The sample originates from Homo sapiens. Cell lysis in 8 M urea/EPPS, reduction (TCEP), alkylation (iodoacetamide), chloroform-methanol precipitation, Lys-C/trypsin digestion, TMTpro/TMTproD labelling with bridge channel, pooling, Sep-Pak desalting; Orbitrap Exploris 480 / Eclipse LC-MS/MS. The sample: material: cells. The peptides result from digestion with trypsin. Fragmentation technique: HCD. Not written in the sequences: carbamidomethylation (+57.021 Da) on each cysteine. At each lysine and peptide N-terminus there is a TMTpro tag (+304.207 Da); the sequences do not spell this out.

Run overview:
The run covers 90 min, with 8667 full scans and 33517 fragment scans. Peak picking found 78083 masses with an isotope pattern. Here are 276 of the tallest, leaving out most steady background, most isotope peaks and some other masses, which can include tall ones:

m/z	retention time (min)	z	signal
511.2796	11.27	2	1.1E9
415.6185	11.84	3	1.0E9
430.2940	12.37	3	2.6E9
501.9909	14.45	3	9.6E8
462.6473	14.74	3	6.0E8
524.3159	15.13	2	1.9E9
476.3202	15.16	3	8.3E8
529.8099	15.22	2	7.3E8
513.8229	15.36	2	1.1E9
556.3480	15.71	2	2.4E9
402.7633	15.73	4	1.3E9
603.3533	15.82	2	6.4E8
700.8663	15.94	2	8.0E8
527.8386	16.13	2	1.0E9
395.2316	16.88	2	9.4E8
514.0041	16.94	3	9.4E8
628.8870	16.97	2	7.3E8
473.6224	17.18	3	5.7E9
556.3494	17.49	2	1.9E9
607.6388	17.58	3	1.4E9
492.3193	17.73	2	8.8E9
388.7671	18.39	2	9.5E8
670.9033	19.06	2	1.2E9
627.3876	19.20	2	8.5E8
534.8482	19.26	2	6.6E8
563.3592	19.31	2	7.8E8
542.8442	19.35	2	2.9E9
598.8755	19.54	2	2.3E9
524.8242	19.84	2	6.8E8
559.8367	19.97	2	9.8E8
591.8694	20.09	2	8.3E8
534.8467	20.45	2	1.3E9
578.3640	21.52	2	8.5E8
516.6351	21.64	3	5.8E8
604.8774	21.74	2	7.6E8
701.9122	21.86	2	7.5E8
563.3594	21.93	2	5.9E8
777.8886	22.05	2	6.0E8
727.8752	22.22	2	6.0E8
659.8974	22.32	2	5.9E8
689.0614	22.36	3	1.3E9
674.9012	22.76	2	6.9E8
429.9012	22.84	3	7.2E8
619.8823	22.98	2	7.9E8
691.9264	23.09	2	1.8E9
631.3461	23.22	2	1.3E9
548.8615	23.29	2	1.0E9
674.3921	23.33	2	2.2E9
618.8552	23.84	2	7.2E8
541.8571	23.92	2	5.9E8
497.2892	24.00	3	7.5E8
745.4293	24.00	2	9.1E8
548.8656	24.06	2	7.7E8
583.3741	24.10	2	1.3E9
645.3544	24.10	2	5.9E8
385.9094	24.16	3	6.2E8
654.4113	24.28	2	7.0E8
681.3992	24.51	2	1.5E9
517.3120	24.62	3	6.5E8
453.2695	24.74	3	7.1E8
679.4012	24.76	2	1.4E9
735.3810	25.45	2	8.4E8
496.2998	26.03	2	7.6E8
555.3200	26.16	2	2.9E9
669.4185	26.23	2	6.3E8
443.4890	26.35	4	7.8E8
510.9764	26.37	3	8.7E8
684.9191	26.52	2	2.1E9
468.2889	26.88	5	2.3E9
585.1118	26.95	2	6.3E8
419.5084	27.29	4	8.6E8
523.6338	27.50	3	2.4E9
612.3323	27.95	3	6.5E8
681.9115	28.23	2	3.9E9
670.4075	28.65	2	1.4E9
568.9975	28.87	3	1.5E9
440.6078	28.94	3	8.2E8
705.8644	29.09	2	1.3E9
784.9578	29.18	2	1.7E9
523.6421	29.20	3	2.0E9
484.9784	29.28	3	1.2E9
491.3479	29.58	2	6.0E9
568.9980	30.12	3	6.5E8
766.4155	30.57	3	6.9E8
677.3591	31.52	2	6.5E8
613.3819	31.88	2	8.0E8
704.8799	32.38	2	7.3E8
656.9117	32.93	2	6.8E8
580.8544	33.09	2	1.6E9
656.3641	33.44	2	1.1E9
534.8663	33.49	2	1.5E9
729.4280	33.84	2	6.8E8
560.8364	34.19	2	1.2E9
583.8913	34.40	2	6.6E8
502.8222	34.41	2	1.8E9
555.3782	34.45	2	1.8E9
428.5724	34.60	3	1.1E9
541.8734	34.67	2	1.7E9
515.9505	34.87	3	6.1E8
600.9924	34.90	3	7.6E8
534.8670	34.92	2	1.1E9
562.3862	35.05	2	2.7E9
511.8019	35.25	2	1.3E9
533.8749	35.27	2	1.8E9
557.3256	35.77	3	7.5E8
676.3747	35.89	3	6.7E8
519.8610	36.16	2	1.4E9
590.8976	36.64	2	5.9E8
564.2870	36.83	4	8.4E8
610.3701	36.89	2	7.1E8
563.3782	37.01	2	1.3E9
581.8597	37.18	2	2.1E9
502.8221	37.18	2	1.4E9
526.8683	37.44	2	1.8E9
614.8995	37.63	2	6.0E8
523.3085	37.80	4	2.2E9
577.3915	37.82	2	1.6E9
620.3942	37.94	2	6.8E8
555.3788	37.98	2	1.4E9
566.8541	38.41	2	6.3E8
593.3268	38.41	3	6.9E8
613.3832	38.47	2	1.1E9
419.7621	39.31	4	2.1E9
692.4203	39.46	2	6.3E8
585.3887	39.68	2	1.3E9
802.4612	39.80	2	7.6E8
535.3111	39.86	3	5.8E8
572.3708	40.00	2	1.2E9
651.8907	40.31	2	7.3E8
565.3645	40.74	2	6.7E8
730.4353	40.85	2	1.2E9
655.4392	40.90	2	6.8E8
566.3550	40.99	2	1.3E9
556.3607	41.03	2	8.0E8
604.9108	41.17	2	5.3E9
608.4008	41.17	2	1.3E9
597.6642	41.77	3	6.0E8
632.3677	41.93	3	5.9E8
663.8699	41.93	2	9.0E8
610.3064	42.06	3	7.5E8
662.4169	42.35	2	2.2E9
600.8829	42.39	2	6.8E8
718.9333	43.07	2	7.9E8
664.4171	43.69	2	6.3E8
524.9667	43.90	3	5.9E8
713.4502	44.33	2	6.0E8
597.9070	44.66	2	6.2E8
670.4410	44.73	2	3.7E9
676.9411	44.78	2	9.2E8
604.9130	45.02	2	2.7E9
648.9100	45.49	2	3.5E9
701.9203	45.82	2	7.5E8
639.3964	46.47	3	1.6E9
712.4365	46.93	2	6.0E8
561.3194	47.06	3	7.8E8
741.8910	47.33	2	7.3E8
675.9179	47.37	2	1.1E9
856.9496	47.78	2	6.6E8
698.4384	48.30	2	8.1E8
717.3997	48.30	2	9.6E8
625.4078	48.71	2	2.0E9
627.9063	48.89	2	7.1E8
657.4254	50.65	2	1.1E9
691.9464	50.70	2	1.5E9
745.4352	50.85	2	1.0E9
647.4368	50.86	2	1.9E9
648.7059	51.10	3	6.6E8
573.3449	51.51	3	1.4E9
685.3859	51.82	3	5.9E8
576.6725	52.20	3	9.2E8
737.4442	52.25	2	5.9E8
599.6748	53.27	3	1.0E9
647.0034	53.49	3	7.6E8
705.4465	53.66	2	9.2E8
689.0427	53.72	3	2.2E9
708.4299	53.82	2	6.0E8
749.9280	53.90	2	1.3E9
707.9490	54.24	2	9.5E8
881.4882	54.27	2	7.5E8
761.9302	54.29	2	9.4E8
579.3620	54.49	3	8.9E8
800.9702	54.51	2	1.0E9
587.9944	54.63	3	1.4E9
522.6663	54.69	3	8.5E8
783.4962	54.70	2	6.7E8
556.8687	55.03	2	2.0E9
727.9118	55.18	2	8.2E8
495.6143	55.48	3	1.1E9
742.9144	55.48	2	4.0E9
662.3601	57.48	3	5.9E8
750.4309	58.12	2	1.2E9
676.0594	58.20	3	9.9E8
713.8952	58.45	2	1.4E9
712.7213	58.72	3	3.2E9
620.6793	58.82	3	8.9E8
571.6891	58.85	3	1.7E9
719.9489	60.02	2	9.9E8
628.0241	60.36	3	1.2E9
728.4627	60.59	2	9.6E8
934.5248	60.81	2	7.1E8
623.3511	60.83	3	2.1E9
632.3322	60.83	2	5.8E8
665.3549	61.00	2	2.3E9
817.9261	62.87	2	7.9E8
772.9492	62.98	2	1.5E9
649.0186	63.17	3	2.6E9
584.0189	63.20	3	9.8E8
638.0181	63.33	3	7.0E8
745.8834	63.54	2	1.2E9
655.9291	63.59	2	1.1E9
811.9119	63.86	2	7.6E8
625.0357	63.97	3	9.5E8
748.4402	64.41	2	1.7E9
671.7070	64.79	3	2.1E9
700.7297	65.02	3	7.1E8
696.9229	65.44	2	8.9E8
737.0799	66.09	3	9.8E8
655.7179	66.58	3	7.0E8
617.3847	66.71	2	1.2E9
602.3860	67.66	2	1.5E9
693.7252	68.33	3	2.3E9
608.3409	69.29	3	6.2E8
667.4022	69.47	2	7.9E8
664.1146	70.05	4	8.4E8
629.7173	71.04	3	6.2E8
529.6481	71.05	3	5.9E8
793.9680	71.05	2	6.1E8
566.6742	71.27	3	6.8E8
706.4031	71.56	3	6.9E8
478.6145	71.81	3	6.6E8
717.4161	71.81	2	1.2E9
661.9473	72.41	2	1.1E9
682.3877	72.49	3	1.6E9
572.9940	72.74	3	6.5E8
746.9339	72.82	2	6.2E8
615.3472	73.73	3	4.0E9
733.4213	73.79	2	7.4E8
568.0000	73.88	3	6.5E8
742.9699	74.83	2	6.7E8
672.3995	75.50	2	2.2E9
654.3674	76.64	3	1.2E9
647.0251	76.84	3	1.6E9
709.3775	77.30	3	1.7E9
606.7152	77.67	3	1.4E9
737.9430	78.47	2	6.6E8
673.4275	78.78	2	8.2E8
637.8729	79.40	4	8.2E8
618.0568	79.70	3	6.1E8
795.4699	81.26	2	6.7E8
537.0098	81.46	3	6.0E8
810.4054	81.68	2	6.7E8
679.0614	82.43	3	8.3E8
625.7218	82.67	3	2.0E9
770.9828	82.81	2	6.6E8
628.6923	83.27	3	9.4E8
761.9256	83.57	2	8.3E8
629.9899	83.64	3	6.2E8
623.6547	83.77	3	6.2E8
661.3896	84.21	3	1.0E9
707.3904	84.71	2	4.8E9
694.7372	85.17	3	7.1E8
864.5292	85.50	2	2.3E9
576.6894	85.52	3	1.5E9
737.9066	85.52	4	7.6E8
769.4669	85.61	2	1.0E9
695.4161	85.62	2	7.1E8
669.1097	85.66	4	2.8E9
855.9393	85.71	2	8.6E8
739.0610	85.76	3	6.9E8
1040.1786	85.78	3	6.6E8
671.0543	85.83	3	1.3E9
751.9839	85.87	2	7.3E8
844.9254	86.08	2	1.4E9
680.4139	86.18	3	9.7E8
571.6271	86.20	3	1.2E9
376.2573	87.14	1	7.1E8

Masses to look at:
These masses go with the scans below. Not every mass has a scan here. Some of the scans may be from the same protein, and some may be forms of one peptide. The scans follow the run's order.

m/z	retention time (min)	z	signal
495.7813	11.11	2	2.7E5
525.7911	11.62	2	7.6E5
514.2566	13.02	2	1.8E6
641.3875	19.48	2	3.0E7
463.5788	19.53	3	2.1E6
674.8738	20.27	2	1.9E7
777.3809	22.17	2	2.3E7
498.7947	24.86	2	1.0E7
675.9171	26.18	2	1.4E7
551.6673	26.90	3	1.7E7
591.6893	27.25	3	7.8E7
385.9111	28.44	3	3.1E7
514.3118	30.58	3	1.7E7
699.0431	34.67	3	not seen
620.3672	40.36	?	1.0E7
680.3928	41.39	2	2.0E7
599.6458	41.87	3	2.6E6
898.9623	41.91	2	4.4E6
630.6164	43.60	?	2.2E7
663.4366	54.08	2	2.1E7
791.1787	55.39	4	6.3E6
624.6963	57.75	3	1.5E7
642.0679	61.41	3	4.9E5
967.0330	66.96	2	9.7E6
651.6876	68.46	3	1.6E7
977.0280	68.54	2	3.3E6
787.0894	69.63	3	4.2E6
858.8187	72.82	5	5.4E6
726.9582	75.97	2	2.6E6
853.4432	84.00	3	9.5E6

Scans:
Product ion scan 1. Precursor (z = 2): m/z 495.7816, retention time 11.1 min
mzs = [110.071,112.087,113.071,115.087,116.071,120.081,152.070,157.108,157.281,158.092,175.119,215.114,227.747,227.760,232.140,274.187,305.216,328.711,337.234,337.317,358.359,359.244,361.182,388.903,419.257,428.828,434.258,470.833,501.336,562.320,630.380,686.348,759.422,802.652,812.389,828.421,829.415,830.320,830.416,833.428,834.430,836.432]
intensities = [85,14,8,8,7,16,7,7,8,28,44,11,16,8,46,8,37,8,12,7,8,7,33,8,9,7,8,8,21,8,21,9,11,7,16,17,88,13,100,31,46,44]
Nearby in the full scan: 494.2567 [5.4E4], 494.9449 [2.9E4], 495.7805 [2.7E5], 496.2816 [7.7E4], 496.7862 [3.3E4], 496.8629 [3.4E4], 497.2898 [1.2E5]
Call: no confident match

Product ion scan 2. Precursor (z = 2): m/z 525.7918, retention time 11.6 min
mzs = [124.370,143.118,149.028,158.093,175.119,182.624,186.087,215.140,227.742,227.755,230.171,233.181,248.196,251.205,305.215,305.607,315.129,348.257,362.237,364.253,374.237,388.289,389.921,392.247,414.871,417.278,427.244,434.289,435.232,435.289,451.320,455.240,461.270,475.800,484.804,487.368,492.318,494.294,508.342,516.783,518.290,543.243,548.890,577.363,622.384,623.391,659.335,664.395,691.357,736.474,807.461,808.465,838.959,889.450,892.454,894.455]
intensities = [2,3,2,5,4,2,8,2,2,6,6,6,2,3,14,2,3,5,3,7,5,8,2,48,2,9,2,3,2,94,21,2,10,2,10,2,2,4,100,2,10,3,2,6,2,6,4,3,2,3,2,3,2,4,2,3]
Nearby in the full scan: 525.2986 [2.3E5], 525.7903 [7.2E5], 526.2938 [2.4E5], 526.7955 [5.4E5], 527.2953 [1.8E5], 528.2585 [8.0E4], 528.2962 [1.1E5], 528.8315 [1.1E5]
Call: unknown

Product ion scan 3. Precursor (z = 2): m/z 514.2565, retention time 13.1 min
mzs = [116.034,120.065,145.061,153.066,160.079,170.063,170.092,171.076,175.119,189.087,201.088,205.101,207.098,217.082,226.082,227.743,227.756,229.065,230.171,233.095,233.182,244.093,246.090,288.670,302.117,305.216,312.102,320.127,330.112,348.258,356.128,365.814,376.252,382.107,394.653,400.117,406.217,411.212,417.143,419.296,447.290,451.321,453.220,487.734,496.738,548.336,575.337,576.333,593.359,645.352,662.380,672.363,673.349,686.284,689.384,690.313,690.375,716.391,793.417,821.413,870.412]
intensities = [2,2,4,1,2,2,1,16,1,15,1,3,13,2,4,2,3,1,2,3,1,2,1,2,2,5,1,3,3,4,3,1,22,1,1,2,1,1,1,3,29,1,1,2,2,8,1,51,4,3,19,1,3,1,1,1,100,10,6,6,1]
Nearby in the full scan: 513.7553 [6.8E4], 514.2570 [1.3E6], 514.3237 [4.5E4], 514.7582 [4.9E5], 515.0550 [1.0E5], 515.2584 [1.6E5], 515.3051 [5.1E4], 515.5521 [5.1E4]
Call: AAENMTS, probability 60%; alternatively other, probability 40%
Protein: Mitotic-spindle organizing protein 1 (MZT1, Q08AG7), if the peptide is right
Marked peaks: 189.087 y2-H2O | 201.088 internal-AE | 205.101 internal-MT-CO | 207.098 y2 | 226.082 internal-EN-H2O | 233.095 internal-MT | 244.093 internal-EN | 246.090 internal-NM | 305.216 whole tag | 320.127 y3-H2O | 348.258 a1 | 376.252 b1 | 419.296 a2 | 447.290 b2 | 548.336 a3 | 576.333 b3 | 662.380 a4 | 672.363 b4-H2O | 673.349 b4-NH3 | 690.375 b4 | 793.417 a5 | 821.413 b5

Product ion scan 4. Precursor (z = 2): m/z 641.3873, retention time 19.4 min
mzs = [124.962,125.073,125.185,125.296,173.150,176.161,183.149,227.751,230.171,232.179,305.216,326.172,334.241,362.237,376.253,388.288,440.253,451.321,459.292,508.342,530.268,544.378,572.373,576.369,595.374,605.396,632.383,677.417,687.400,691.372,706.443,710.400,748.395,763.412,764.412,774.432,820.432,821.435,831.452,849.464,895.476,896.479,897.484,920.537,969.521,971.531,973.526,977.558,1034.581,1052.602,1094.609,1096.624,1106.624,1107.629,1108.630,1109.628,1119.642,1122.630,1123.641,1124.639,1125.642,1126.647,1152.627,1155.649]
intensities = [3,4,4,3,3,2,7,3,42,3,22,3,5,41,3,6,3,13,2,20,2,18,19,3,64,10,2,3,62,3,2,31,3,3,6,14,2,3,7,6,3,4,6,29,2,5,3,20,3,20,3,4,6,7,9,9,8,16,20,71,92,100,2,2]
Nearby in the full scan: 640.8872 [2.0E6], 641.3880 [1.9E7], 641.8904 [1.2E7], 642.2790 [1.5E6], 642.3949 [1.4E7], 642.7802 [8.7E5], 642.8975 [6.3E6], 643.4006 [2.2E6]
Call: GPEVSGK, probability 75%; alternatively APVDSGK, probability 5%; alternatively other, probability 20%
Different peptides fit this precursor.
Protein: REST corepressor 1 (RCOR1, Q9UKL0), if the peptide is right
Marked peaks, taking the likeliest candidate: 305.216 whole tag | 326.172 internal-PEV | 334.241 a1 | 362.237 b1 | 451.321 y1 | 459.292 b2 | 508.342 y2 | 595.374 y3 | 632.383 p-H2O++ | 677.417 y4-NH3 | 687.400 b4 | 774.432 b5 | 831.452 b6 | 920.537 y6

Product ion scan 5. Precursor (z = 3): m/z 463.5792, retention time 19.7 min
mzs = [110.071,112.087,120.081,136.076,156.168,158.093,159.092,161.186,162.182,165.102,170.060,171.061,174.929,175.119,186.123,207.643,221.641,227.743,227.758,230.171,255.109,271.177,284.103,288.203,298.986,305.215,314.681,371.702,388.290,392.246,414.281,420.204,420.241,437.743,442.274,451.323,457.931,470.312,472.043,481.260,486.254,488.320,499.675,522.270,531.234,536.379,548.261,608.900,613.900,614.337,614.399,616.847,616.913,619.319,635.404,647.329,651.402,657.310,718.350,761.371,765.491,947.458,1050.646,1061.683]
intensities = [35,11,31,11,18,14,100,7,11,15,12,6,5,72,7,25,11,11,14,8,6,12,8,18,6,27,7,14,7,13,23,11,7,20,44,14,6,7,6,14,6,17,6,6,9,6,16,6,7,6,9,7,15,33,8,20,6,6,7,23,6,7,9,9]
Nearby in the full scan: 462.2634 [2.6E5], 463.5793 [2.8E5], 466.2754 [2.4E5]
Call: HWNVQMNR, probability 99%
Protein: Differentially expressed in FDCP 6 homolog (DEF6, Q9H4E7)
Marked peaks: 110.071 immonium H | 112.087 immonium R-NH3 | 158.093 y1-NH3 | 159.092 immonium W | 175.119 y1 | 221.641 b1++ | 305.215 whole tag | 314.681 b2++ | 371.702 b3++ | 414.281 a1 | 420.204 y3 | 442.274 b1 | 531.234 y4-NH3 | 548.261 y4 | 647.329 y5 | 761.371 y6 | 947.458 y7

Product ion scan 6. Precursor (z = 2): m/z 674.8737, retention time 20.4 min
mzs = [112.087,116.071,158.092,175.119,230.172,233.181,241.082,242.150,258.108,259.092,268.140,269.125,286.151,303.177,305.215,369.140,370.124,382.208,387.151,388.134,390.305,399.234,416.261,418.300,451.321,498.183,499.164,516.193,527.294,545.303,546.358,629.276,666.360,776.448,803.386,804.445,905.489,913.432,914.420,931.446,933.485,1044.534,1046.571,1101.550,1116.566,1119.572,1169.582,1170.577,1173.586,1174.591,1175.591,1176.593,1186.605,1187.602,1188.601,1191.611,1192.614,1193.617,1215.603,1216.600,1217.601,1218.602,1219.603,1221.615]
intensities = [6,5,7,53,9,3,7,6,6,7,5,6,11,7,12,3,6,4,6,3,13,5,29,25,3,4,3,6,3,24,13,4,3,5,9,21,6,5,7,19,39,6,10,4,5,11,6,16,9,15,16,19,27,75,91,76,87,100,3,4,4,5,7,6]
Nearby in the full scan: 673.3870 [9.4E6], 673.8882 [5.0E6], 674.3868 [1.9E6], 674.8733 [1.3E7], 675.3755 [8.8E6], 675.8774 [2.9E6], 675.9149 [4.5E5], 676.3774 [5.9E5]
Call: IQEEELQR, probability 99%
Protein: StAR-related lipid transfer protein 7, mitochondrial (STARD7, Q9NQZ5)
Marked peaks: 112.087 immonium R-NH3 | 158.092 y1-NH3 | 175.119 y1 | 286.151 y2-NH3 | 303.177 y2 | 305.215 whole tag | 369.140 internal-QEE-H2O | 370.124 internal-EEE-H2O | 387.151 internal-QEE | 388.134 internal-EEE | 390.305 a1 | 399.234 y3-NH3 | 416.261 y3 | 418.300 b1 | 516.193 internal-QEEE | 527.294 y4-H2O | 545.303 y4 | 546.358 b2 | 666.360 p-NH3++ | 776.448 a4 | 803.386 y6 | 804.445 b4 | 905.489 a5 | 913.432 y7-H2O | 914.420 y7-NH3 | 931.446 y7 | 933.485 b5 | 1046.571 b6

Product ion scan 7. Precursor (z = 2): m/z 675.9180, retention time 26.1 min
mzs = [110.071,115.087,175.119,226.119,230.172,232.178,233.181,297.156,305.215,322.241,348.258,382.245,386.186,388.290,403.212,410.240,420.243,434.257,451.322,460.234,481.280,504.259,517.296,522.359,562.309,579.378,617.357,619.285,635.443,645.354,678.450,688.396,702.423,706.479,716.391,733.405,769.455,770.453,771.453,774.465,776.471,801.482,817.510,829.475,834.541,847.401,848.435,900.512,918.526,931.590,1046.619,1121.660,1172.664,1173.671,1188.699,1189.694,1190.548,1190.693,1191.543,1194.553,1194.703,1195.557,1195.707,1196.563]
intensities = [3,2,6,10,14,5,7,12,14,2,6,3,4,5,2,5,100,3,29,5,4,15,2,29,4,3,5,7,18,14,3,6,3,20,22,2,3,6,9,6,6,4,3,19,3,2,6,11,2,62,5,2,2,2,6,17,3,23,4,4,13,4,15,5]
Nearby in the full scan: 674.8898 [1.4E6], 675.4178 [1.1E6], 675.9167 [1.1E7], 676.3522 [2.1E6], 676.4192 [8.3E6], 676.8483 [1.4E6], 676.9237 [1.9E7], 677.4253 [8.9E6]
Call: DPQALAK, probability 99%
Protein: Protein argonaute-3 (AGO3, Q9H9G7) (or a close relative)
Marked peaks: 226.119 internal-PQ | 297.156 internal-PQA | 305.215 whole tag | 410.240 internal-PQAL | 420.243 b1 | 451.322 y1 | 481.280 internal-PQALA | 517.296 b2 | 522.359 y2 | 617.357 a3 | 635.443 y3 | 645.354 b3 | 688.396 a4 | 706.479 y4 | 716.391 b4 | 801.482 a5 | 817.510 y5-NH3 | 829.475 b5 | 834.541 y5 | 900.512 b6 | 931.590 y6
Further peaks fit a co-eluting peptide: AELDDTPMR, 2+, precursor 676.35. Ions: 175.119 y1 | 403.212 y3 | 504.259 y4 | 619.285 y5 | 733.405 b4 | 847.401 y7 | 848.435 b5

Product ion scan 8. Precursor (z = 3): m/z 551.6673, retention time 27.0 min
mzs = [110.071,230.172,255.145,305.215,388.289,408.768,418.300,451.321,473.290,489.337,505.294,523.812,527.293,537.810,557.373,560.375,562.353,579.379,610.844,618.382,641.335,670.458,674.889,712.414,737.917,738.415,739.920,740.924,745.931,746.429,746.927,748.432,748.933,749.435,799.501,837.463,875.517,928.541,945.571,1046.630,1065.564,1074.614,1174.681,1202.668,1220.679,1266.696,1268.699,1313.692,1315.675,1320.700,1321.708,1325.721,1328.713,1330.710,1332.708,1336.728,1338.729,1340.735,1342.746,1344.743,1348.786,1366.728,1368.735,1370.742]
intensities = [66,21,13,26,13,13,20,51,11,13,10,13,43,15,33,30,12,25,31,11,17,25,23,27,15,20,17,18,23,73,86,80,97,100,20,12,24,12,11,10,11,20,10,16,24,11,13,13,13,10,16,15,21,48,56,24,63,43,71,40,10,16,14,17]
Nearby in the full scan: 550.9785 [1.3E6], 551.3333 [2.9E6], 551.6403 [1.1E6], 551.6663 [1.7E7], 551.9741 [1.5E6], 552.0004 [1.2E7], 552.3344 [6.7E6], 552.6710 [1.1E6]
Call: LRLEEEQK, probability 99%
Protein: DDRGK domain-containing protein 1 (DDRGK1, Q96HY6)
Marked peaks: 305.215 whole tag | 408.768 b4++ | 418.300 b1 | 451.321 y1 | 473.290 b5++ | 537.810 b6++ | 557.373 b2-NH3 | 562.353 y2-NH3 | 579.379 y2 | 670.458 b3-NH3 | 799.501 b4-NH3 | 837.463 y4 | 928.541 b5-NH3 | 945.571 b5 | 1074.614 b6 | 1174.681 a7 | 1202.668 b7
Further peaks fit a co-eluting peptide: LAALSDHNPSAPR, 3+, precursor 551.64. Ions: 489.337 b2 | 527.293 y5 | 560.375 b3 | 641.335 y6 | 875.517 b6

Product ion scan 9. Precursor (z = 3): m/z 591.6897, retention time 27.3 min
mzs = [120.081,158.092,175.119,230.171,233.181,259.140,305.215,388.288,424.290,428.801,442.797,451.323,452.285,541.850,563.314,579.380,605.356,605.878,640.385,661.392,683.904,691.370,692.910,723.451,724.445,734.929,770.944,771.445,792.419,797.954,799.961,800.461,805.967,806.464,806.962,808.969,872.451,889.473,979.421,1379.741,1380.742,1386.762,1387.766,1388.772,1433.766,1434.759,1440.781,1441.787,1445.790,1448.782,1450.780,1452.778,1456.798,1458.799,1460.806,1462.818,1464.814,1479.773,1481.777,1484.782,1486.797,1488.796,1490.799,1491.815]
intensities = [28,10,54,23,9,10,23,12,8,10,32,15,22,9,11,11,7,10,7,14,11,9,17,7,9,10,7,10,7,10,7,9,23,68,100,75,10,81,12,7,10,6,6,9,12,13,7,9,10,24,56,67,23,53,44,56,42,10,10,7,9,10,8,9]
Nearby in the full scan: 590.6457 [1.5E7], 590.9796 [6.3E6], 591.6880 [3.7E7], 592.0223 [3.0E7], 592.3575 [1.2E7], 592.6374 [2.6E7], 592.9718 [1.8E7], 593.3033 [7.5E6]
Call: FKPTQSSLTR, probability 99%
Protein: Zinc finger protein 638 (ZNF638, Q14966)
Marked peaks: 120.081 immonium F | 158.092 y1-NH3 | 175.119 y1 | 259.140 y2-NH3 | 305.215 whole tag | 424.290 a1 | 442.797 b2++ | 452.285 b1 | 541.850 b4++ | 563.314 y5 | 605.878 b5++ | 640.385 b6-H2O++ | 661.392 y9++ | 683.904 b7-H2O++ | 691.370 y6 | 692.910 b7++ | 792.419 y7 | 799.961 b9++ | 800.461 b9++ isotope | 872.451 y8-NH3 | 889.473 y8

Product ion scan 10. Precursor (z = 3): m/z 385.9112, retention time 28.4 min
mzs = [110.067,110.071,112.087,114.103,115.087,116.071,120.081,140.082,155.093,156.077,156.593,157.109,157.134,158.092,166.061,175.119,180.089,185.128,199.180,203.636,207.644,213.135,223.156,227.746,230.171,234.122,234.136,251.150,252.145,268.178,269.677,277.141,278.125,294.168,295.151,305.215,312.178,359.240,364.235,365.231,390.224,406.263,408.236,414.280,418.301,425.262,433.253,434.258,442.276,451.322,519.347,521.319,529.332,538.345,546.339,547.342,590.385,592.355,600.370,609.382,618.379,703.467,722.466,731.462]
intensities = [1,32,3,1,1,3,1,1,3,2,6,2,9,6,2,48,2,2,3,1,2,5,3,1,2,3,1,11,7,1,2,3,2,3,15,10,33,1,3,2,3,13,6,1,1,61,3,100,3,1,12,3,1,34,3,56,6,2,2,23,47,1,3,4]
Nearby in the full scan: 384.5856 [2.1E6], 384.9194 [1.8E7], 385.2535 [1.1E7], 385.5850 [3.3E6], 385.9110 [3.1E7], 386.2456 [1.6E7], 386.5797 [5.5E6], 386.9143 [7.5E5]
Call: EIAILHR, probability 90%; alternatively EIALLHR, probability 10%
Leucine and isoleucine cannot be told apart here.
Protein: Coiled-coil domain-containing protein 93 (CCDC93, Q567U6) (or a close relative)
Marked peaks, taking the likeliest candidate: 110.071 immonium H | 112.087 immonium R-NH3 | 156.593 y2++ | 157.109 y1-H2O | 157.134 internal-IA-CO | 158.092 y1-NH3 | 175.119 y1 | 185.128 internal-IA | 213.135 y3++ | 223.156 internal-LH-CO | 251.150 internal-LH | 269.677 y4++ | 294.168 y2-H2O | 295.151 y2-NH3 | 305.215 whole tag | 312.178 y2 | 364.235 internal-ILH | 406.263 a1 | 408.236 y3-NH3 | 425.262 y3 | 434.258 b1 | 519.347 a2 | 521.319 y4-NH3 | 529.332 b2-H2O | 538.345 y4 | 547.342 b2 | 590.385 a3 | 592.355 y5-NH3 | 600.370 b3-H2O | 609.382 y5 | 618.379 b3 | 703.467 a4 | 722.466 y6 | 731.462 b4

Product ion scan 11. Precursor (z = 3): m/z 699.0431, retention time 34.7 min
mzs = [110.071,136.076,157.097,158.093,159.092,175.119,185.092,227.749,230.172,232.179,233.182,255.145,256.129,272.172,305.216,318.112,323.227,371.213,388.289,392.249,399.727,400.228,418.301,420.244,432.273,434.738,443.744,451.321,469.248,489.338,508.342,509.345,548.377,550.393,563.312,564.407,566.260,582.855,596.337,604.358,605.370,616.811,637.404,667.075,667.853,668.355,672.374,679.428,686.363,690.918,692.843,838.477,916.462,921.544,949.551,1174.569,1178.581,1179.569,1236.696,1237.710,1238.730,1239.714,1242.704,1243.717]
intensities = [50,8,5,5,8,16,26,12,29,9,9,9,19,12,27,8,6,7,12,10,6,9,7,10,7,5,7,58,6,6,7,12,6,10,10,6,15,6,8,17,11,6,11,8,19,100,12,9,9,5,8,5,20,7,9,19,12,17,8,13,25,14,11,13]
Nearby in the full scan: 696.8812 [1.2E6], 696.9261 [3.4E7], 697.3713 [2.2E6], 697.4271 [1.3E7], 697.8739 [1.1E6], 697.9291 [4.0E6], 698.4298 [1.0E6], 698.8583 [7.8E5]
Call: LADHGSSSGGGWEVK, probability 99%
Protein: Isoform 5 of RNA-binding protein 10 (RBM10, P98175-5)
Marked peaks: 110.071 immonium H | 159.092 immonium W | 305.216 whole tag | 371.213 b4++ | 399.727 b5++ | 418.301 b1 | 451.321 y1 | 489.338 b2 | 550.393 y2 | 604.358 b3 | 679.428 y3

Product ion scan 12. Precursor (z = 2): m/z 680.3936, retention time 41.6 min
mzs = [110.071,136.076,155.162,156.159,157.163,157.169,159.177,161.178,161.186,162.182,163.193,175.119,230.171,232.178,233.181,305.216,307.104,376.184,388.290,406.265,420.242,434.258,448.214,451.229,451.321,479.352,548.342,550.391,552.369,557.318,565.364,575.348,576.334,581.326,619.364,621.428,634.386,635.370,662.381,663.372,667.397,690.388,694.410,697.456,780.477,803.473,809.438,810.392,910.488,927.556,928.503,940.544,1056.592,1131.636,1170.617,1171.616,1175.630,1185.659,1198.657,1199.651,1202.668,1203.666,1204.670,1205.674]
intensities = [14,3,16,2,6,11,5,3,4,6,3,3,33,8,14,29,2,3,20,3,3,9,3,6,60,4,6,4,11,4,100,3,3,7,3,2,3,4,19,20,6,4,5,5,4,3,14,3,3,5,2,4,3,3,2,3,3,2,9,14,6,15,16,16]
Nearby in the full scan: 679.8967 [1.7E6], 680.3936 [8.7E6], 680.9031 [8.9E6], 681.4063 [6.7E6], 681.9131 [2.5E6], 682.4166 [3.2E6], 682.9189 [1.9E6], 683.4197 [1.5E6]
Call: AAESM[Oxidation]VK, probability 95%
Protein: Zinc finger protein 638 (ZNF638, Q14966)
Marked peaks: 305.216 whole tag | 451.321 y1 | 548.342 a3 | 550.391 y2 | 576.334 b3 | 635.370 a4 | 663.372 b4

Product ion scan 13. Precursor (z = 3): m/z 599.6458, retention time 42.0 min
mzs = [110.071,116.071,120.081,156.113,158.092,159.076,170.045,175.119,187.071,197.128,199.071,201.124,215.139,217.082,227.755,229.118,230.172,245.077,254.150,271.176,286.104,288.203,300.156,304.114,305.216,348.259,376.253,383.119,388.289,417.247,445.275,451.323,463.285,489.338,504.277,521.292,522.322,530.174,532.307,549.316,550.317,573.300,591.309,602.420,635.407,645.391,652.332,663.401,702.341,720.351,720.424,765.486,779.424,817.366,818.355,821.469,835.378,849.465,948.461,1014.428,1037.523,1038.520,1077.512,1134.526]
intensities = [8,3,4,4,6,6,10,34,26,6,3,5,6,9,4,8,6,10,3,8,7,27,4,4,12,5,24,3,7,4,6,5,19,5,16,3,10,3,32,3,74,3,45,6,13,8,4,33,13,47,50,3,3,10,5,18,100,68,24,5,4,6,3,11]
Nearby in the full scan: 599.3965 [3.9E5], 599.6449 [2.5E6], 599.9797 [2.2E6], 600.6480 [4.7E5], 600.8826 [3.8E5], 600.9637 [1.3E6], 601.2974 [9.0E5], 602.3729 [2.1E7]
Call: ASSLGEIDESSELR, probability 99%
Protein: Serine/threonine-protein kinase N2 (PKN2, Q16513)
Marked peaks: 158.092 y1-NH3 | 159.076 internal-GE-CO | 175.119 y1 | 187.071 internal-GE | 199.071 internal-ES-H2O | 201.124 internal-SL | 217.082 internal-ES | 229.118 internal-ID | 245.077 internal-DE | 271.176 y2-NH3 | 286.104 internal-ESS-H2O | 288.203 y2 | 300.156 internal-LGE | 304.114 internal-ESS | 305.216 whole tag | 348.259 a1 | 376.253 b1 | 417.247 y3 | 445.275 b2-H2O | 463.285 b2 | 504.277 y4 | 522.322 a3 | 532.307 b3-H2O | 550.317 b3 | 573.300 y5-H2O | 591.309 y5 | 635.407 a4 | 645.391 b4-H2O | 663.401 b4 | 702.341 y6-H2O | 720.351 y6 | 720.424 b5 | 817.366 y7-H2O | 818.355 y7-NH3 | 821.469 a6 | 835.378 y7 | 849.465 b6 | 948.461 y8 | 1077.512 y9 | 1134.526 y10

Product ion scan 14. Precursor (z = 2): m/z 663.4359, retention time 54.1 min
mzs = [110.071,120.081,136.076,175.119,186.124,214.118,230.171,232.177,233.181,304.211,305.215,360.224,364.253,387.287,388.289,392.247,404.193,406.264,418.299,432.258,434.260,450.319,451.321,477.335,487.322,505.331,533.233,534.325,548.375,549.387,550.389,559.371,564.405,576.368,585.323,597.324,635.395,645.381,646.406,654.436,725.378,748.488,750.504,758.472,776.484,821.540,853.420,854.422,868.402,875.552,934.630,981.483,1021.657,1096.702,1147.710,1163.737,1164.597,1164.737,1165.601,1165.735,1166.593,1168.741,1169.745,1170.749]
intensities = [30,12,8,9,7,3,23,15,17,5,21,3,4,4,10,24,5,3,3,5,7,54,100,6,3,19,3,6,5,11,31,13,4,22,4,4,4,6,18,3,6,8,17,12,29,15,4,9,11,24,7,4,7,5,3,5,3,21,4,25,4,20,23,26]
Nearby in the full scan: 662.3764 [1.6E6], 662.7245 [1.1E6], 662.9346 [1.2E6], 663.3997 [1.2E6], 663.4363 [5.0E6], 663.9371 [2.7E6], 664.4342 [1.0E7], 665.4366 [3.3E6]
Call: SIASLVK, probability 65%; alternatively other, probability 35%
Protein: REST corepressor 1 (RCOR1, Q9UKL0), if the peptide is right
Marked peaks: 305.215 whole tag | 364.253 a1 | 392.247 b1 | 451.321 y1 | 477.335 a2 | 487.322 b2-H2O | 505.331 b2 | 548.375 a3 | 550.389 y2 | 576.368 b3 | 654.436 p-H2O++ | 748.488 a5 | 750.504 y4 | 758.472 b5-H2O | 776.484 b5 | 821.540 y5 | 875.552 b6 | 934.630 y6

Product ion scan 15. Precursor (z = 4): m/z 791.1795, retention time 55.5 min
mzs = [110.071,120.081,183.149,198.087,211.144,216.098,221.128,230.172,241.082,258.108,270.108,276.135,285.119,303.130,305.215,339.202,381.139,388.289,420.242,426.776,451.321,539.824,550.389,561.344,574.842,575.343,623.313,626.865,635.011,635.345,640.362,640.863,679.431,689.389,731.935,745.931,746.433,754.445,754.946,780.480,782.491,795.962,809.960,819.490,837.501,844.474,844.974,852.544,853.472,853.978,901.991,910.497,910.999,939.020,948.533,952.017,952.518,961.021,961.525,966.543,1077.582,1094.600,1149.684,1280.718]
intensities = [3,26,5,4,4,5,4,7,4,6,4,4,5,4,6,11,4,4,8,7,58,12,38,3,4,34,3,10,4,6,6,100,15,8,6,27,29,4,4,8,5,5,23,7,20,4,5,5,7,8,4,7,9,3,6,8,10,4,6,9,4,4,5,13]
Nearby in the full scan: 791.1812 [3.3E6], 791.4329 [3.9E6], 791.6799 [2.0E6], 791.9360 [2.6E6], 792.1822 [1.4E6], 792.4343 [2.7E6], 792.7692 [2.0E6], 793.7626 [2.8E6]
Call: DKPEAMPLQSNTFQEGTEVK, probability 99%
Protein: PWWP domain-containing protein 2A (PWWP2A, Q96N64)
Marked peaks: 120.081 immonium F | 183.149 internal-PL-CO | 198.087 internal-QS-H2O | 211.144 internal-PL | 216.098 internal-QS | 258.108 internal-QE | 276.135 internal-FQ | 285.119 internal-SNT-H2O | 303.130 internal-SNT | 305.215 whole tag | 339.202 internal-PLQ | 420.242 b1 | 426.776 b2++ | 451.321 y1 | 539.824 b4++ | 550.389 y2 | 575.343 b5++ | 640.863 b6++ | 679.431 y3 | 689.389 b7++ | 745.931 b8++ | 746.433 b8++ isotope | 780.480 y4 | 809.960 b9++ | 819.490 y5-H2O | 837.501 y5 | 844.474 b10-H2O++ | 844.974 b10-H2O++ isotope | 852.544 b2 | 853.472 b10++ | 853.978 b10++ isotope | 901.991 b11-NH3++ | 910.497 b11++ | 910.999 b11++ isotope | 948.533 y6-H2O | 952.017 b12-H2O++ | 952.518 b12-NH3++ | 961.021 b12++ | 961.525 b12++ isotope | 966.543 y6 | 1077.582 y7-NH3 | 1094.600 y7 | 1149.684 b5 | 1280.718 b6

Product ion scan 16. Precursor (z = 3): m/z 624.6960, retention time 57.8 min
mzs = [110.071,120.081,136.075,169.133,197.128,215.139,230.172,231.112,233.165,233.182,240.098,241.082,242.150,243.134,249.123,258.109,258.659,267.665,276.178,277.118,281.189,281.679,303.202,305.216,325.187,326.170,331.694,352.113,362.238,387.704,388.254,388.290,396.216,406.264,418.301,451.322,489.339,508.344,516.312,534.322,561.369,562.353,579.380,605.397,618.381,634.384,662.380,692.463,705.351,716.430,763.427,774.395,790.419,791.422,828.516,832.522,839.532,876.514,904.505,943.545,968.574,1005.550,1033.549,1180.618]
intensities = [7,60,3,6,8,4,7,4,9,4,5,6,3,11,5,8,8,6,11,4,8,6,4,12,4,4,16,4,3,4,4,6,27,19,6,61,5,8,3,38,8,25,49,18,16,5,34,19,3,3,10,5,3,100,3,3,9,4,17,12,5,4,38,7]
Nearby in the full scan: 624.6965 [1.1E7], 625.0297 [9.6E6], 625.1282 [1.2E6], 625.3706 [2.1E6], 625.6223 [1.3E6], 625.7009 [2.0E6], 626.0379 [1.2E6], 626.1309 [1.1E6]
Call: TQQEIEFLQK, probability 99%
Protein: Arf-GAP domain and FG repeat-containing protein 1 (AGFG1, P52594)
Marked peaks: 120.081 immonium F | 215.139 internal-EI-CO | 240.098 internal-QE-H2O | 242.150 internal-LQ | 243.134 internal-EI | 249.123 internal-EF-CO | 258.109 internal-QE | 277.118 internal-EF | 281.679 y2-NH3++ | 305.216 whole tag | 406.264 b1 | 451.322 y1 | 516.312 b2-H2O | 534.322 b2 | 561.369 y2-H2O | 562.353 y2-NH3 | 579.380 y2 | 634.384 a3 | 662.380 b3 | 692.463 y3 | 763.427 a4 | 774.395 b4-NH3 | 791.422 b4 | 839.532 y4 | 876.514 a5 | 904.505 b5 | 968.574 y5 | 1005.550 a6 | 1033.549 b6 | 1180.618 b7

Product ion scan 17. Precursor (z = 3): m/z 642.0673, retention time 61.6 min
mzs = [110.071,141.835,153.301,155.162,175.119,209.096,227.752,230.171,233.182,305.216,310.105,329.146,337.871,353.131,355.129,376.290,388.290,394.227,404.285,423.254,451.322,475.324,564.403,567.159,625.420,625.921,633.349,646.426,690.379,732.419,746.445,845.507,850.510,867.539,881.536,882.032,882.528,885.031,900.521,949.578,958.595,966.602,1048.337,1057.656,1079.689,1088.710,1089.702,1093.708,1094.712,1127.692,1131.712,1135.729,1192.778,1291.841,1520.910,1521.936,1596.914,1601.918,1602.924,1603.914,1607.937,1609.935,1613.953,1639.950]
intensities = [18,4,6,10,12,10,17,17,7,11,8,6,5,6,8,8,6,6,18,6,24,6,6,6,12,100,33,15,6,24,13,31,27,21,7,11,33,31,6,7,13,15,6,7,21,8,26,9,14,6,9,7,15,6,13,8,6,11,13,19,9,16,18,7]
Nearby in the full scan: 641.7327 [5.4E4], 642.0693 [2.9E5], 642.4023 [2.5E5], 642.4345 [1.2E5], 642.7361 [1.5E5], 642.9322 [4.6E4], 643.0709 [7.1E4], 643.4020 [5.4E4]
Call: VNDVLIVPYRK, probability 99%
Protein: Zinc finger protein 638 (ZNF638, Q14966)
Marked peaks: 305.216 whole tag | 329.146 internal-NDV | 376.290 a1 | 404.285 b1 | 451.322 y1 | 633.349 b3 | 646.426 y8++ | 732.419 b4 | 845.507 b5 | 850.510 y4-NH3 | 867.539 y4 | 949.578 y5-NH3 | 958.595 b6 | 966.602 y5 | 1057.656 b7 | 1079.689 y6 | 1192.778 y7 | 1291.841 y8 | 1520.910 y10

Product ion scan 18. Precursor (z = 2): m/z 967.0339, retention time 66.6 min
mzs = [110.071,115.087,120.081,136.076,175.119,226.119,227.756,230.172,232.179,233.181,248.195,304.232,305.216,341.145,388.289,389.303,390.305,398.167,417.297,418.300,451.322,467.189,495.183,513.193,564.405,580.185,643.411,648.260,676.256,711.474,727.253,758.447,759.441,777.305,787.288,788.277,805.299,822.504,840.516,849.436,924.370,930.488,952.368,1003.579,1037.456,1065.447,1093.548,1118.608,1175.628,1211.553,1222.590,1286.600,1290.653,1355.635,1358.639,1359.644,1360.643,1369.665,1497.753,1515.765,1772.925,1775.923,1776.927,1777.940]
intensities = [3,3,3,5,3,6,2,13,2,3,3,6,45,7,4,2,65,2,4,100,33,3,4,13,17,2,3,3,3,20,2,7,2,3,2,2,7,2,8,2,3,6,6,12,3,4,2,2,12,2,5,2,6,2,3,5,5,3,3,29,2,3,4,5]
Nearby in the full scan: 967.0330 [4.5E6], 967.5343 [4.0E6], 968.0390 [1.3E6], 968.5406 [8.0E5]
Call: IPQDGDYEFLK, probability 99%
Protein: Serine/threonine-protein kinase 4 (STK4, Q13043)
Marked peaks: 120.081 immonium F | 136.076 immonium Y | 226.119 internal-PQ | 305.216 whole tag | 341.145 internal-PQD | 390.305 a1 | 398.167 internal-PQDG | 418.300 b1 | 451.322 y1 | 513.193 internal-PQDGD | 564.405 y2 | 643.411 b3 | 676.256 internal-PQDGDY | 711.474 y3 | 822.504 y4-H2O | 840.516 y4 | 930.488 b6 | 1003.579 y5 | 1093.548 b7 | 1118.608 y6 | 1175.628 y7 | 1222.590 b8 | 1290.653 y8 | 1369.665 b9 | 1497.753 y10-H2O | 1515.765 y10

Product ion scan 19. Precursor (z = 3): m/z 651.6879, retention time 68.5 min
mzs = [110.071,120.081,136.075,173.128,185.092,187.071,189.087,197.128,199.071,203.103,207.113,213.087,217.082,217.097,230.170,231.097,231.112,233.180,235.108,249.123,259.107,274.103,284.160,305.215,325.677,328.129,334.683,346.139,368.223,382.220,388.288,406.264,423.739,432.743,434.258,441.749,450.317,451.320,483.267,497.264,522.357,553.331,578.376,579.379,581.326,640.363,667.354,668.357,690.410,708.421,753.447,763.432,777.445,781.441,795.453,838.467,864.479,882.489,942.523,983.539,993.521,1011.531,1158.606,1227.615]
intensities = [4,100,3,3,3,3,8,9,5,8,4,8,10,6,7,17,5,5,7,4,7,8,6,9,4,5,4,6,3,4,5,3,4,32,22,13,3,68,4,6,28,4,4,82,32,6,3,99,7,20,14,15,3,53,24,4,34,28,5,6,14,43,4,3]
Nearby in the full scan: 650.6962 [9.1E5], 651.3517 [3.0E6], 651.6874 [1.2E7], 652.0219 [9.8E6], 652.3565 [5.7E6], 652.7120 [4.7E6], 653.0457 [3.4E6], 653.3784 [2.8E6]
Call: EFSITEFSEGAK, probability 99%
Protein: m-AAA protease-interacting protein 1, mitochondrial (MAIP1, Q8WWC4)
Marked peaks: 120.081 immonium F | 187.071 internal-EG | 189.087 internal-SE-CO | 199.071 internal-SE-H2O | 203.103 internal-TE-CO | 207.113 internal-FS-CO | 213.087 internal-TE-H2O | 217.082 internal-SE | 217.097 internal-FS-H2O | 231.097 internal-TE | 235.108 internal-FS | 274.103 internal-SEG | 305.215 whole tag | 406.264 a1 | 434.258 b1 | 451.320 y1 | 522.357 y2 | 553.331 a2 | 579.379 y3 | 581.326 b2 | 640.363 a3 | 668.357 b3 | 690.410 y4-H2O | 708.421 y4 | 753.447 a4 | 763.432 b4-H2O | 777.445 y5-H2O | 781.441 b4 | 795.453 y5 | 864.479 b5-H2O | 882.489 b5 | 942.523 y6 | 983.539 a6 | 993.521 b6-H2O | 1011.531 b6 | 1158.606 b7 | 1227.615 b8-H2O

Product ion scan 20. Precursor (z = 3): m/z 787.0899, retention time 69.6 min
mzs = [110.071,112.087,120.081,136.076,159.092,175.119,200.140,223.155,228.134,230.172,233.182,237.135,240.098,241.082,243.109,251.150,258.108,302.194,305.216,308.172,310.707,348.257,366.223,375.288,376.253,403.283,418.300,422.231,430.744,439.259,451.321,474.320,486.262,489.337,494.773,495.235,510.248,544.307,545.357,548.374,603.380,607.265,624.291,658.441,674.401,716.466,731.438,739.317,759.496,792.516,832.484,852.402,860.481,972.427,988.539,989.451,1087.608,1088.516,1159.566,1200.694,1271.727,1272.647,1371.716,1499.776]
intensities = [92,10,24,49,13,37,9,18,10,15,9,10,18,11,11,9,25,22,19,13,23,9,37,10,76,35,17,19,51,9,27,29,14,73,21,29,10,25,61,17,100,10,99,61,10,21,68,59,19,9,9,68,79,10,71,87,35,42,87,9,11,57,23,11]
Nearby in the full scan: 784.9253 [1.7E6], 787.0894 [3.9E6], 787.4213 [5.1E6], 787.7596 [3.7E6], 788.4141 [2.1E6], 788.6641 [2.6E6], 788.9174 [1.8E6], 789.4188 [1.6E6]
Call: ALNQEQVIAVHIDNGFMR, probability 99%
Protein: GMP synthase [glutamine-hydrolyzing] (GMPS, P49915)
Marked peaks: 110.071 immonium H | 112.087 immonium R-NH3 | 120.081 immonium F | 175.119 y1 | 200.140 internal-LN-CO | 223.155 internal-HI-CO | 228.134 internal-LN | 237.135 internal-VH | 240.098 internal-QE-H2O | 243.109 internal-NQ | 251.150 internal-HI | 258.108 internal-QE | 305.216 whole tag | 308.172 internal-AVH | 348.257 a1 | 376.253 b1 | 489.337 b2 | 495.235 y8++ | 510.248 y4 | 603.380 b3 | 607.265 y5-NH3 | 624.291 y5 | 731.438 b4 | 739.317 y6 | 832.484 a5 | 852.402 y7 | 860.481 b5 | 972.427 y8-NH3 | 988.539 b6 | 989.451 y8 | 1087.608 b7 | 1088.516 y9 | 1159.566 y10 | 1200.694 b8 | 1271.727 b9 | 1272.647 y11 | 1371.716 y12 | 1499.776 y13

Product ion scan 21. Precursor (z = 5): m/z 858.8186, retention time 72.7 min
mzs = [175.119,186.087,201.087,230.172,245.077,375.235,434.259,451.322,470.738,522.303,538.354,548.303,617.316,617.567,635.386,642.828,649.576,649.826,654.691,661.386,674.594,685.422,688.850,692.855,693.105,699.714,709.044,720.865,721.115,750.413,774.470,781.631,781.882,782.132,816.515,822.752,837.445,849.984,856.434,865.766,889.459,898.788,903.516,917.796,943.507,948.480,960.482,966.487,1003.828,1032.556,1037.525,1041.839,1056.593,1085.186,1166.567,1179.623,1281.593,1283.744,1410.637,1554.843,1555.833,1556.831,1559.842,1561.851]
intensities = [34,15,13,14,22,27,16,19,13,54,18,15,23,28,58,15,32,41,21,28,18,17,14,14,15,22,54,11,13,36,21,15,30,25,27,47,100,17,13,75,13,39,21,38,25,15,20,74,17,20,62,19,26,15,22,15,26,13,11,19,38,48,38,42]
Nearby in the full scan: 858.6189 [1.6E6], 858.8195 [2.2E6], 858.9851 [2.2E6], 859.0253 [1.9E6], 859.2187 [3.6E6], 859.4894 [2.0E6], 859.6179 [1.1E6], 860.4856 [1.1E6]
Call: no reliable match
A peptide near this m/z would explain some peaks: ENILEEFSK, 2+, precursor 858.99. Ions: 451.322 y1 | 538.354 y2 | 548.303 b2 | 661.386 b3 | 685.422 y3 | 774.470 b4 | 903.516 b5 | 943.507 y5 | 1032.556 b6 | 1056.593 y6 | 1179.623 b7

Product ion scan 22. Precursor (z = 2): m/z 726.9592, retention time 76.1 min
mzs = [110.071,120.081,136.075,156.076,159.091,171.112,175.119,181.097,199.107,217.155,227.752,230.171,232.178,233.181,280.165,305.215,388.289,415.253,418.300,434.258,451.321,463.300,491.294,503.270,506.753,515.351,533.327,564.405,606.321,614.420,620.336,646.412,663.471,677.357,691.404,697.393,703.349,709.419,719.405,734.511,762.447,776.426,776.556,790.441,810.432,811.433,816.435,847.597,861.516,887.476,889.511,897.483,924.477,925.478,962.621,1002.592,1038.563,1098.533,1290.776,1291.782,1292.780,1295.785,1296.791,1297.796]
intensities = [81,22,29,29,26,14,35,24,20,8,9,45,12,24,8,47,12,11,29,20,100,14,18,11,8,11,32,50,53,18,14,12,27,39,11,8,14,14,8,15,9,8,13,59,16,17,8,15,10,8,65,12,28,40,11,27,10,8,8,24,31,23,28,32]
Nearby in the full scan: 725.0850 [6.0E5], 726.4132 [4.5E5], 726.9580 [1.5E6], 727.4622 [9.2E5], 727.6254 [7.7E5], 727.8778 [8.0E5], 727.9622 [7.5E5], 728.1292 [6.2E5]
Call: WDALVIK, probability 99%
Protein: StAR-related lipid transfer protein 7, mitochondrial (STARD7, Q9NQZ5)
Marked peaks: 159.091 immonium W | 305.215 whole tag | 451.321 y1 | 463.300 a1 | 491.294 b1 | 564.405 y2 | 606.321 b2 | 663.471 y3 | 677.357 b3 | 762.447 a4 | 776.556 y4 | 790.441 b4 | 847.597 y5 | 861.516 a5 | 889.511 b5 | 962.621 y6 | 1002.592 b6

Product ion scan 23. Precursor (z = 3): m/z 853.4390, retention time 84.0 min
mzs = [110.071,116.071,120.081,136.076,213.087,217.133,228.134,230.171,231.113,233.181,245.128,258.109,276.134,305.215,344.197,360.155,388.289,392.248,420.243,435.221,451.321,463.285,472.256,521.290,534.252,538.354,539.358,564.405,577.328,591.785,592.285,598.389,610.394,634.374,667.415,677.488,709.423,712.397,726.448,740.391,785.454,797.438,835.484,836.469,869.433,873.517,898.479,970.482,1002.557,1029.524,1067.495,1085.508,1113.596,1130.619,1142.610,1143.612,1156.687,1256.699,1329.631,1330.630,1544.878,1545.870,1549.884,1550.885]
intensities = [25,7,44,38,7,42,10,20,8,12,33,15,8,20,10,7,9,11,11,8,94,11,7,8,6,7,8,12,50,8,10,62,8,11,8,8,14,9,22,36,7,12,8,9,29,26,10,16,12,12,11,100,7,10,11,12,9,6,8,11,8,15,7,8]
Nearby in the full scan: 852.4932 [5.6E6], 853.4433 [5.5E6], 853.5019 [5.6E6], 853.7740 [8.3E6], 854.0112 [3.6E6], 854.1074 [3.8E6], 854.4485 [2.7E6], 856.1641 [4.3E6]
Call: SANYETDPFVQEFQFK, probability 99%
Protein: Protein argonaute-3 (AGO3, Q9H9G7)
Marked peaks: 120.081 immonium F | 136.076 immonium Y | 213.087 internal-DP | 217.133 internal-PF-CO | 228.134 internal-VQ | 245.128 internal-PF | 258.109 internal-QE | 276.134 internal-FQ | 305.215 whole tag | 344.197 internal-PFV | 360.155 internal-DPF | 392.248 b1 | 451.321 y1 | 463.285 b2 | 472.256 internal-PFVQ | 577.328 b3 | 598.389 y2 | 709.423 y3-NH3 | 712.397 a4 | 726.448 y3 | 740.391 b4 | 869.433 b5 | 873.517 y4 | 970.482 b6 | 1002.557 y5 | 1067.495 b7-H2O | 1085.508 b7 | 1113.596 y6-NH3 | 1130.619 y6 | 1329.631 b9 | 1330.630 b9 isotope

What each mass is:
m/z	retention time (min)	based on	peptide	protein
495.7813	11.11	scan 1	unknown	-
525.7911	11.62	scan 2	unknown	-
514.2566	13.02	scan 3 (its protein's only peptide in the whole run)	AAENMTS (uncertain)	MZT1, if the peptide is right (rests on one peptide)
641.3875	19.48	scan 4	GPEVSGK (uncertain)	RCOR1, if the peptide is right
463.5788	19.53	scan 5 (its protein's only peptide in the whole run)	HWNVQMNR	DEF6 (rests on one peptide)
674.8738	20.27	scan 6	IQEEELQR	STARD7
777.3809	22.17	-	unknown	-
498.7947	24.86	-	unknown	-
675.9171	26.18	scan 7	DPQALAK	AGO3 (or a close relative)
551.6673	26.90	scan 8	LRLEEEQK	DDRGK1
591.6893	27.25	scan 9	FKPTQSSLTR	ZNF638
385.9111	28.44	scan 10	EIAILHR	CCDC93 (or a close relative)
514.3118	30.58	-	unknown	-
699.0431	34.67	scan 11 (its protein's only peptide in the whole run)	LADHGSSSGGGWEVK	RBM10 (rests on one peptide)
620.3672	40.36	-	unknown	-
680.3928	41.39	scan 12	AAESM[Oxidation]VK	ZNF638
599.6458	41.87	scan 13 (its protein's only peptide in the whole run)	ASSLGEIDESSELR	PKN2 (rests on one peptide)
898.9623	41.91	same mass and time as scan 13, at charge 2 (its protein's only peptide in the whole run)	ASSLGEIDESSELR	PKN2 (rests on one peptide)
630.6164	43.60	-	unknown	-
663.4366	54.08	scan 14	SIASLVK (uncertain)	RCOR1, if the peptide is right
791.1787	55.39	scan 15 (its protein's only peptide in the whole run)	DKPEAMPLQSNTFQEGTEVK	PWWP2A (rests on one peptide)
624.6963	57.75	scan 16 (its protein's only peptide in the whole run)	TQQEIEFLQK	AGFG1 (rests on one peptide)
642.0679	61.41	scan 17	VNDVLIVPYRK	ZNF638
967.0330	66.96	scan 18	IPQDGDYEFLK	STK4
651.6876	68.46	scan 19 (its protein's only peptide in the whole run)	EFSITEFSEGAK	MAIP1 (rests on one peptide)
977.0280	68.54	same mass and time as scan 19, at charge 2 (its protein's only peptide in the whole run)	EFSITEFSEGAK	MAIP1 (rests on one peptide)
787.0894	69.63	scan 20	ALNQEQVIAVHIDNGFMR	GMPS
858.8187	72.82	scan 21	unknown	-
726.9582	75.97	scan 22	WDALVIK	STARD7
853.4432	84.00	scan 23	SANYETDPFVQEFQFK	AGO3

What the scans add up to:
- Scans 6 and 22: 2 peptides of StAR-related lipid transfer protein 7, mitochondrial (STARD7, Q9NQZ5). These scans cover residues 90-97 and 192-198 of its 370 residues.
- Scans 7 and 23: 2 peptides of Protein argonaute-3 (AGO3, Q9H9G7). These scans cover residues 386-401 and 839-845 of its 860 residues. 1 of the peptides could also come from a close relative.
- Scans 9, 12 and 17: 3 peptides of Zinc finger protein 638 (ZNF638, Q14966). These scans cover residues 703-713, 952-958 and 1456-1465 of its 1978 residues.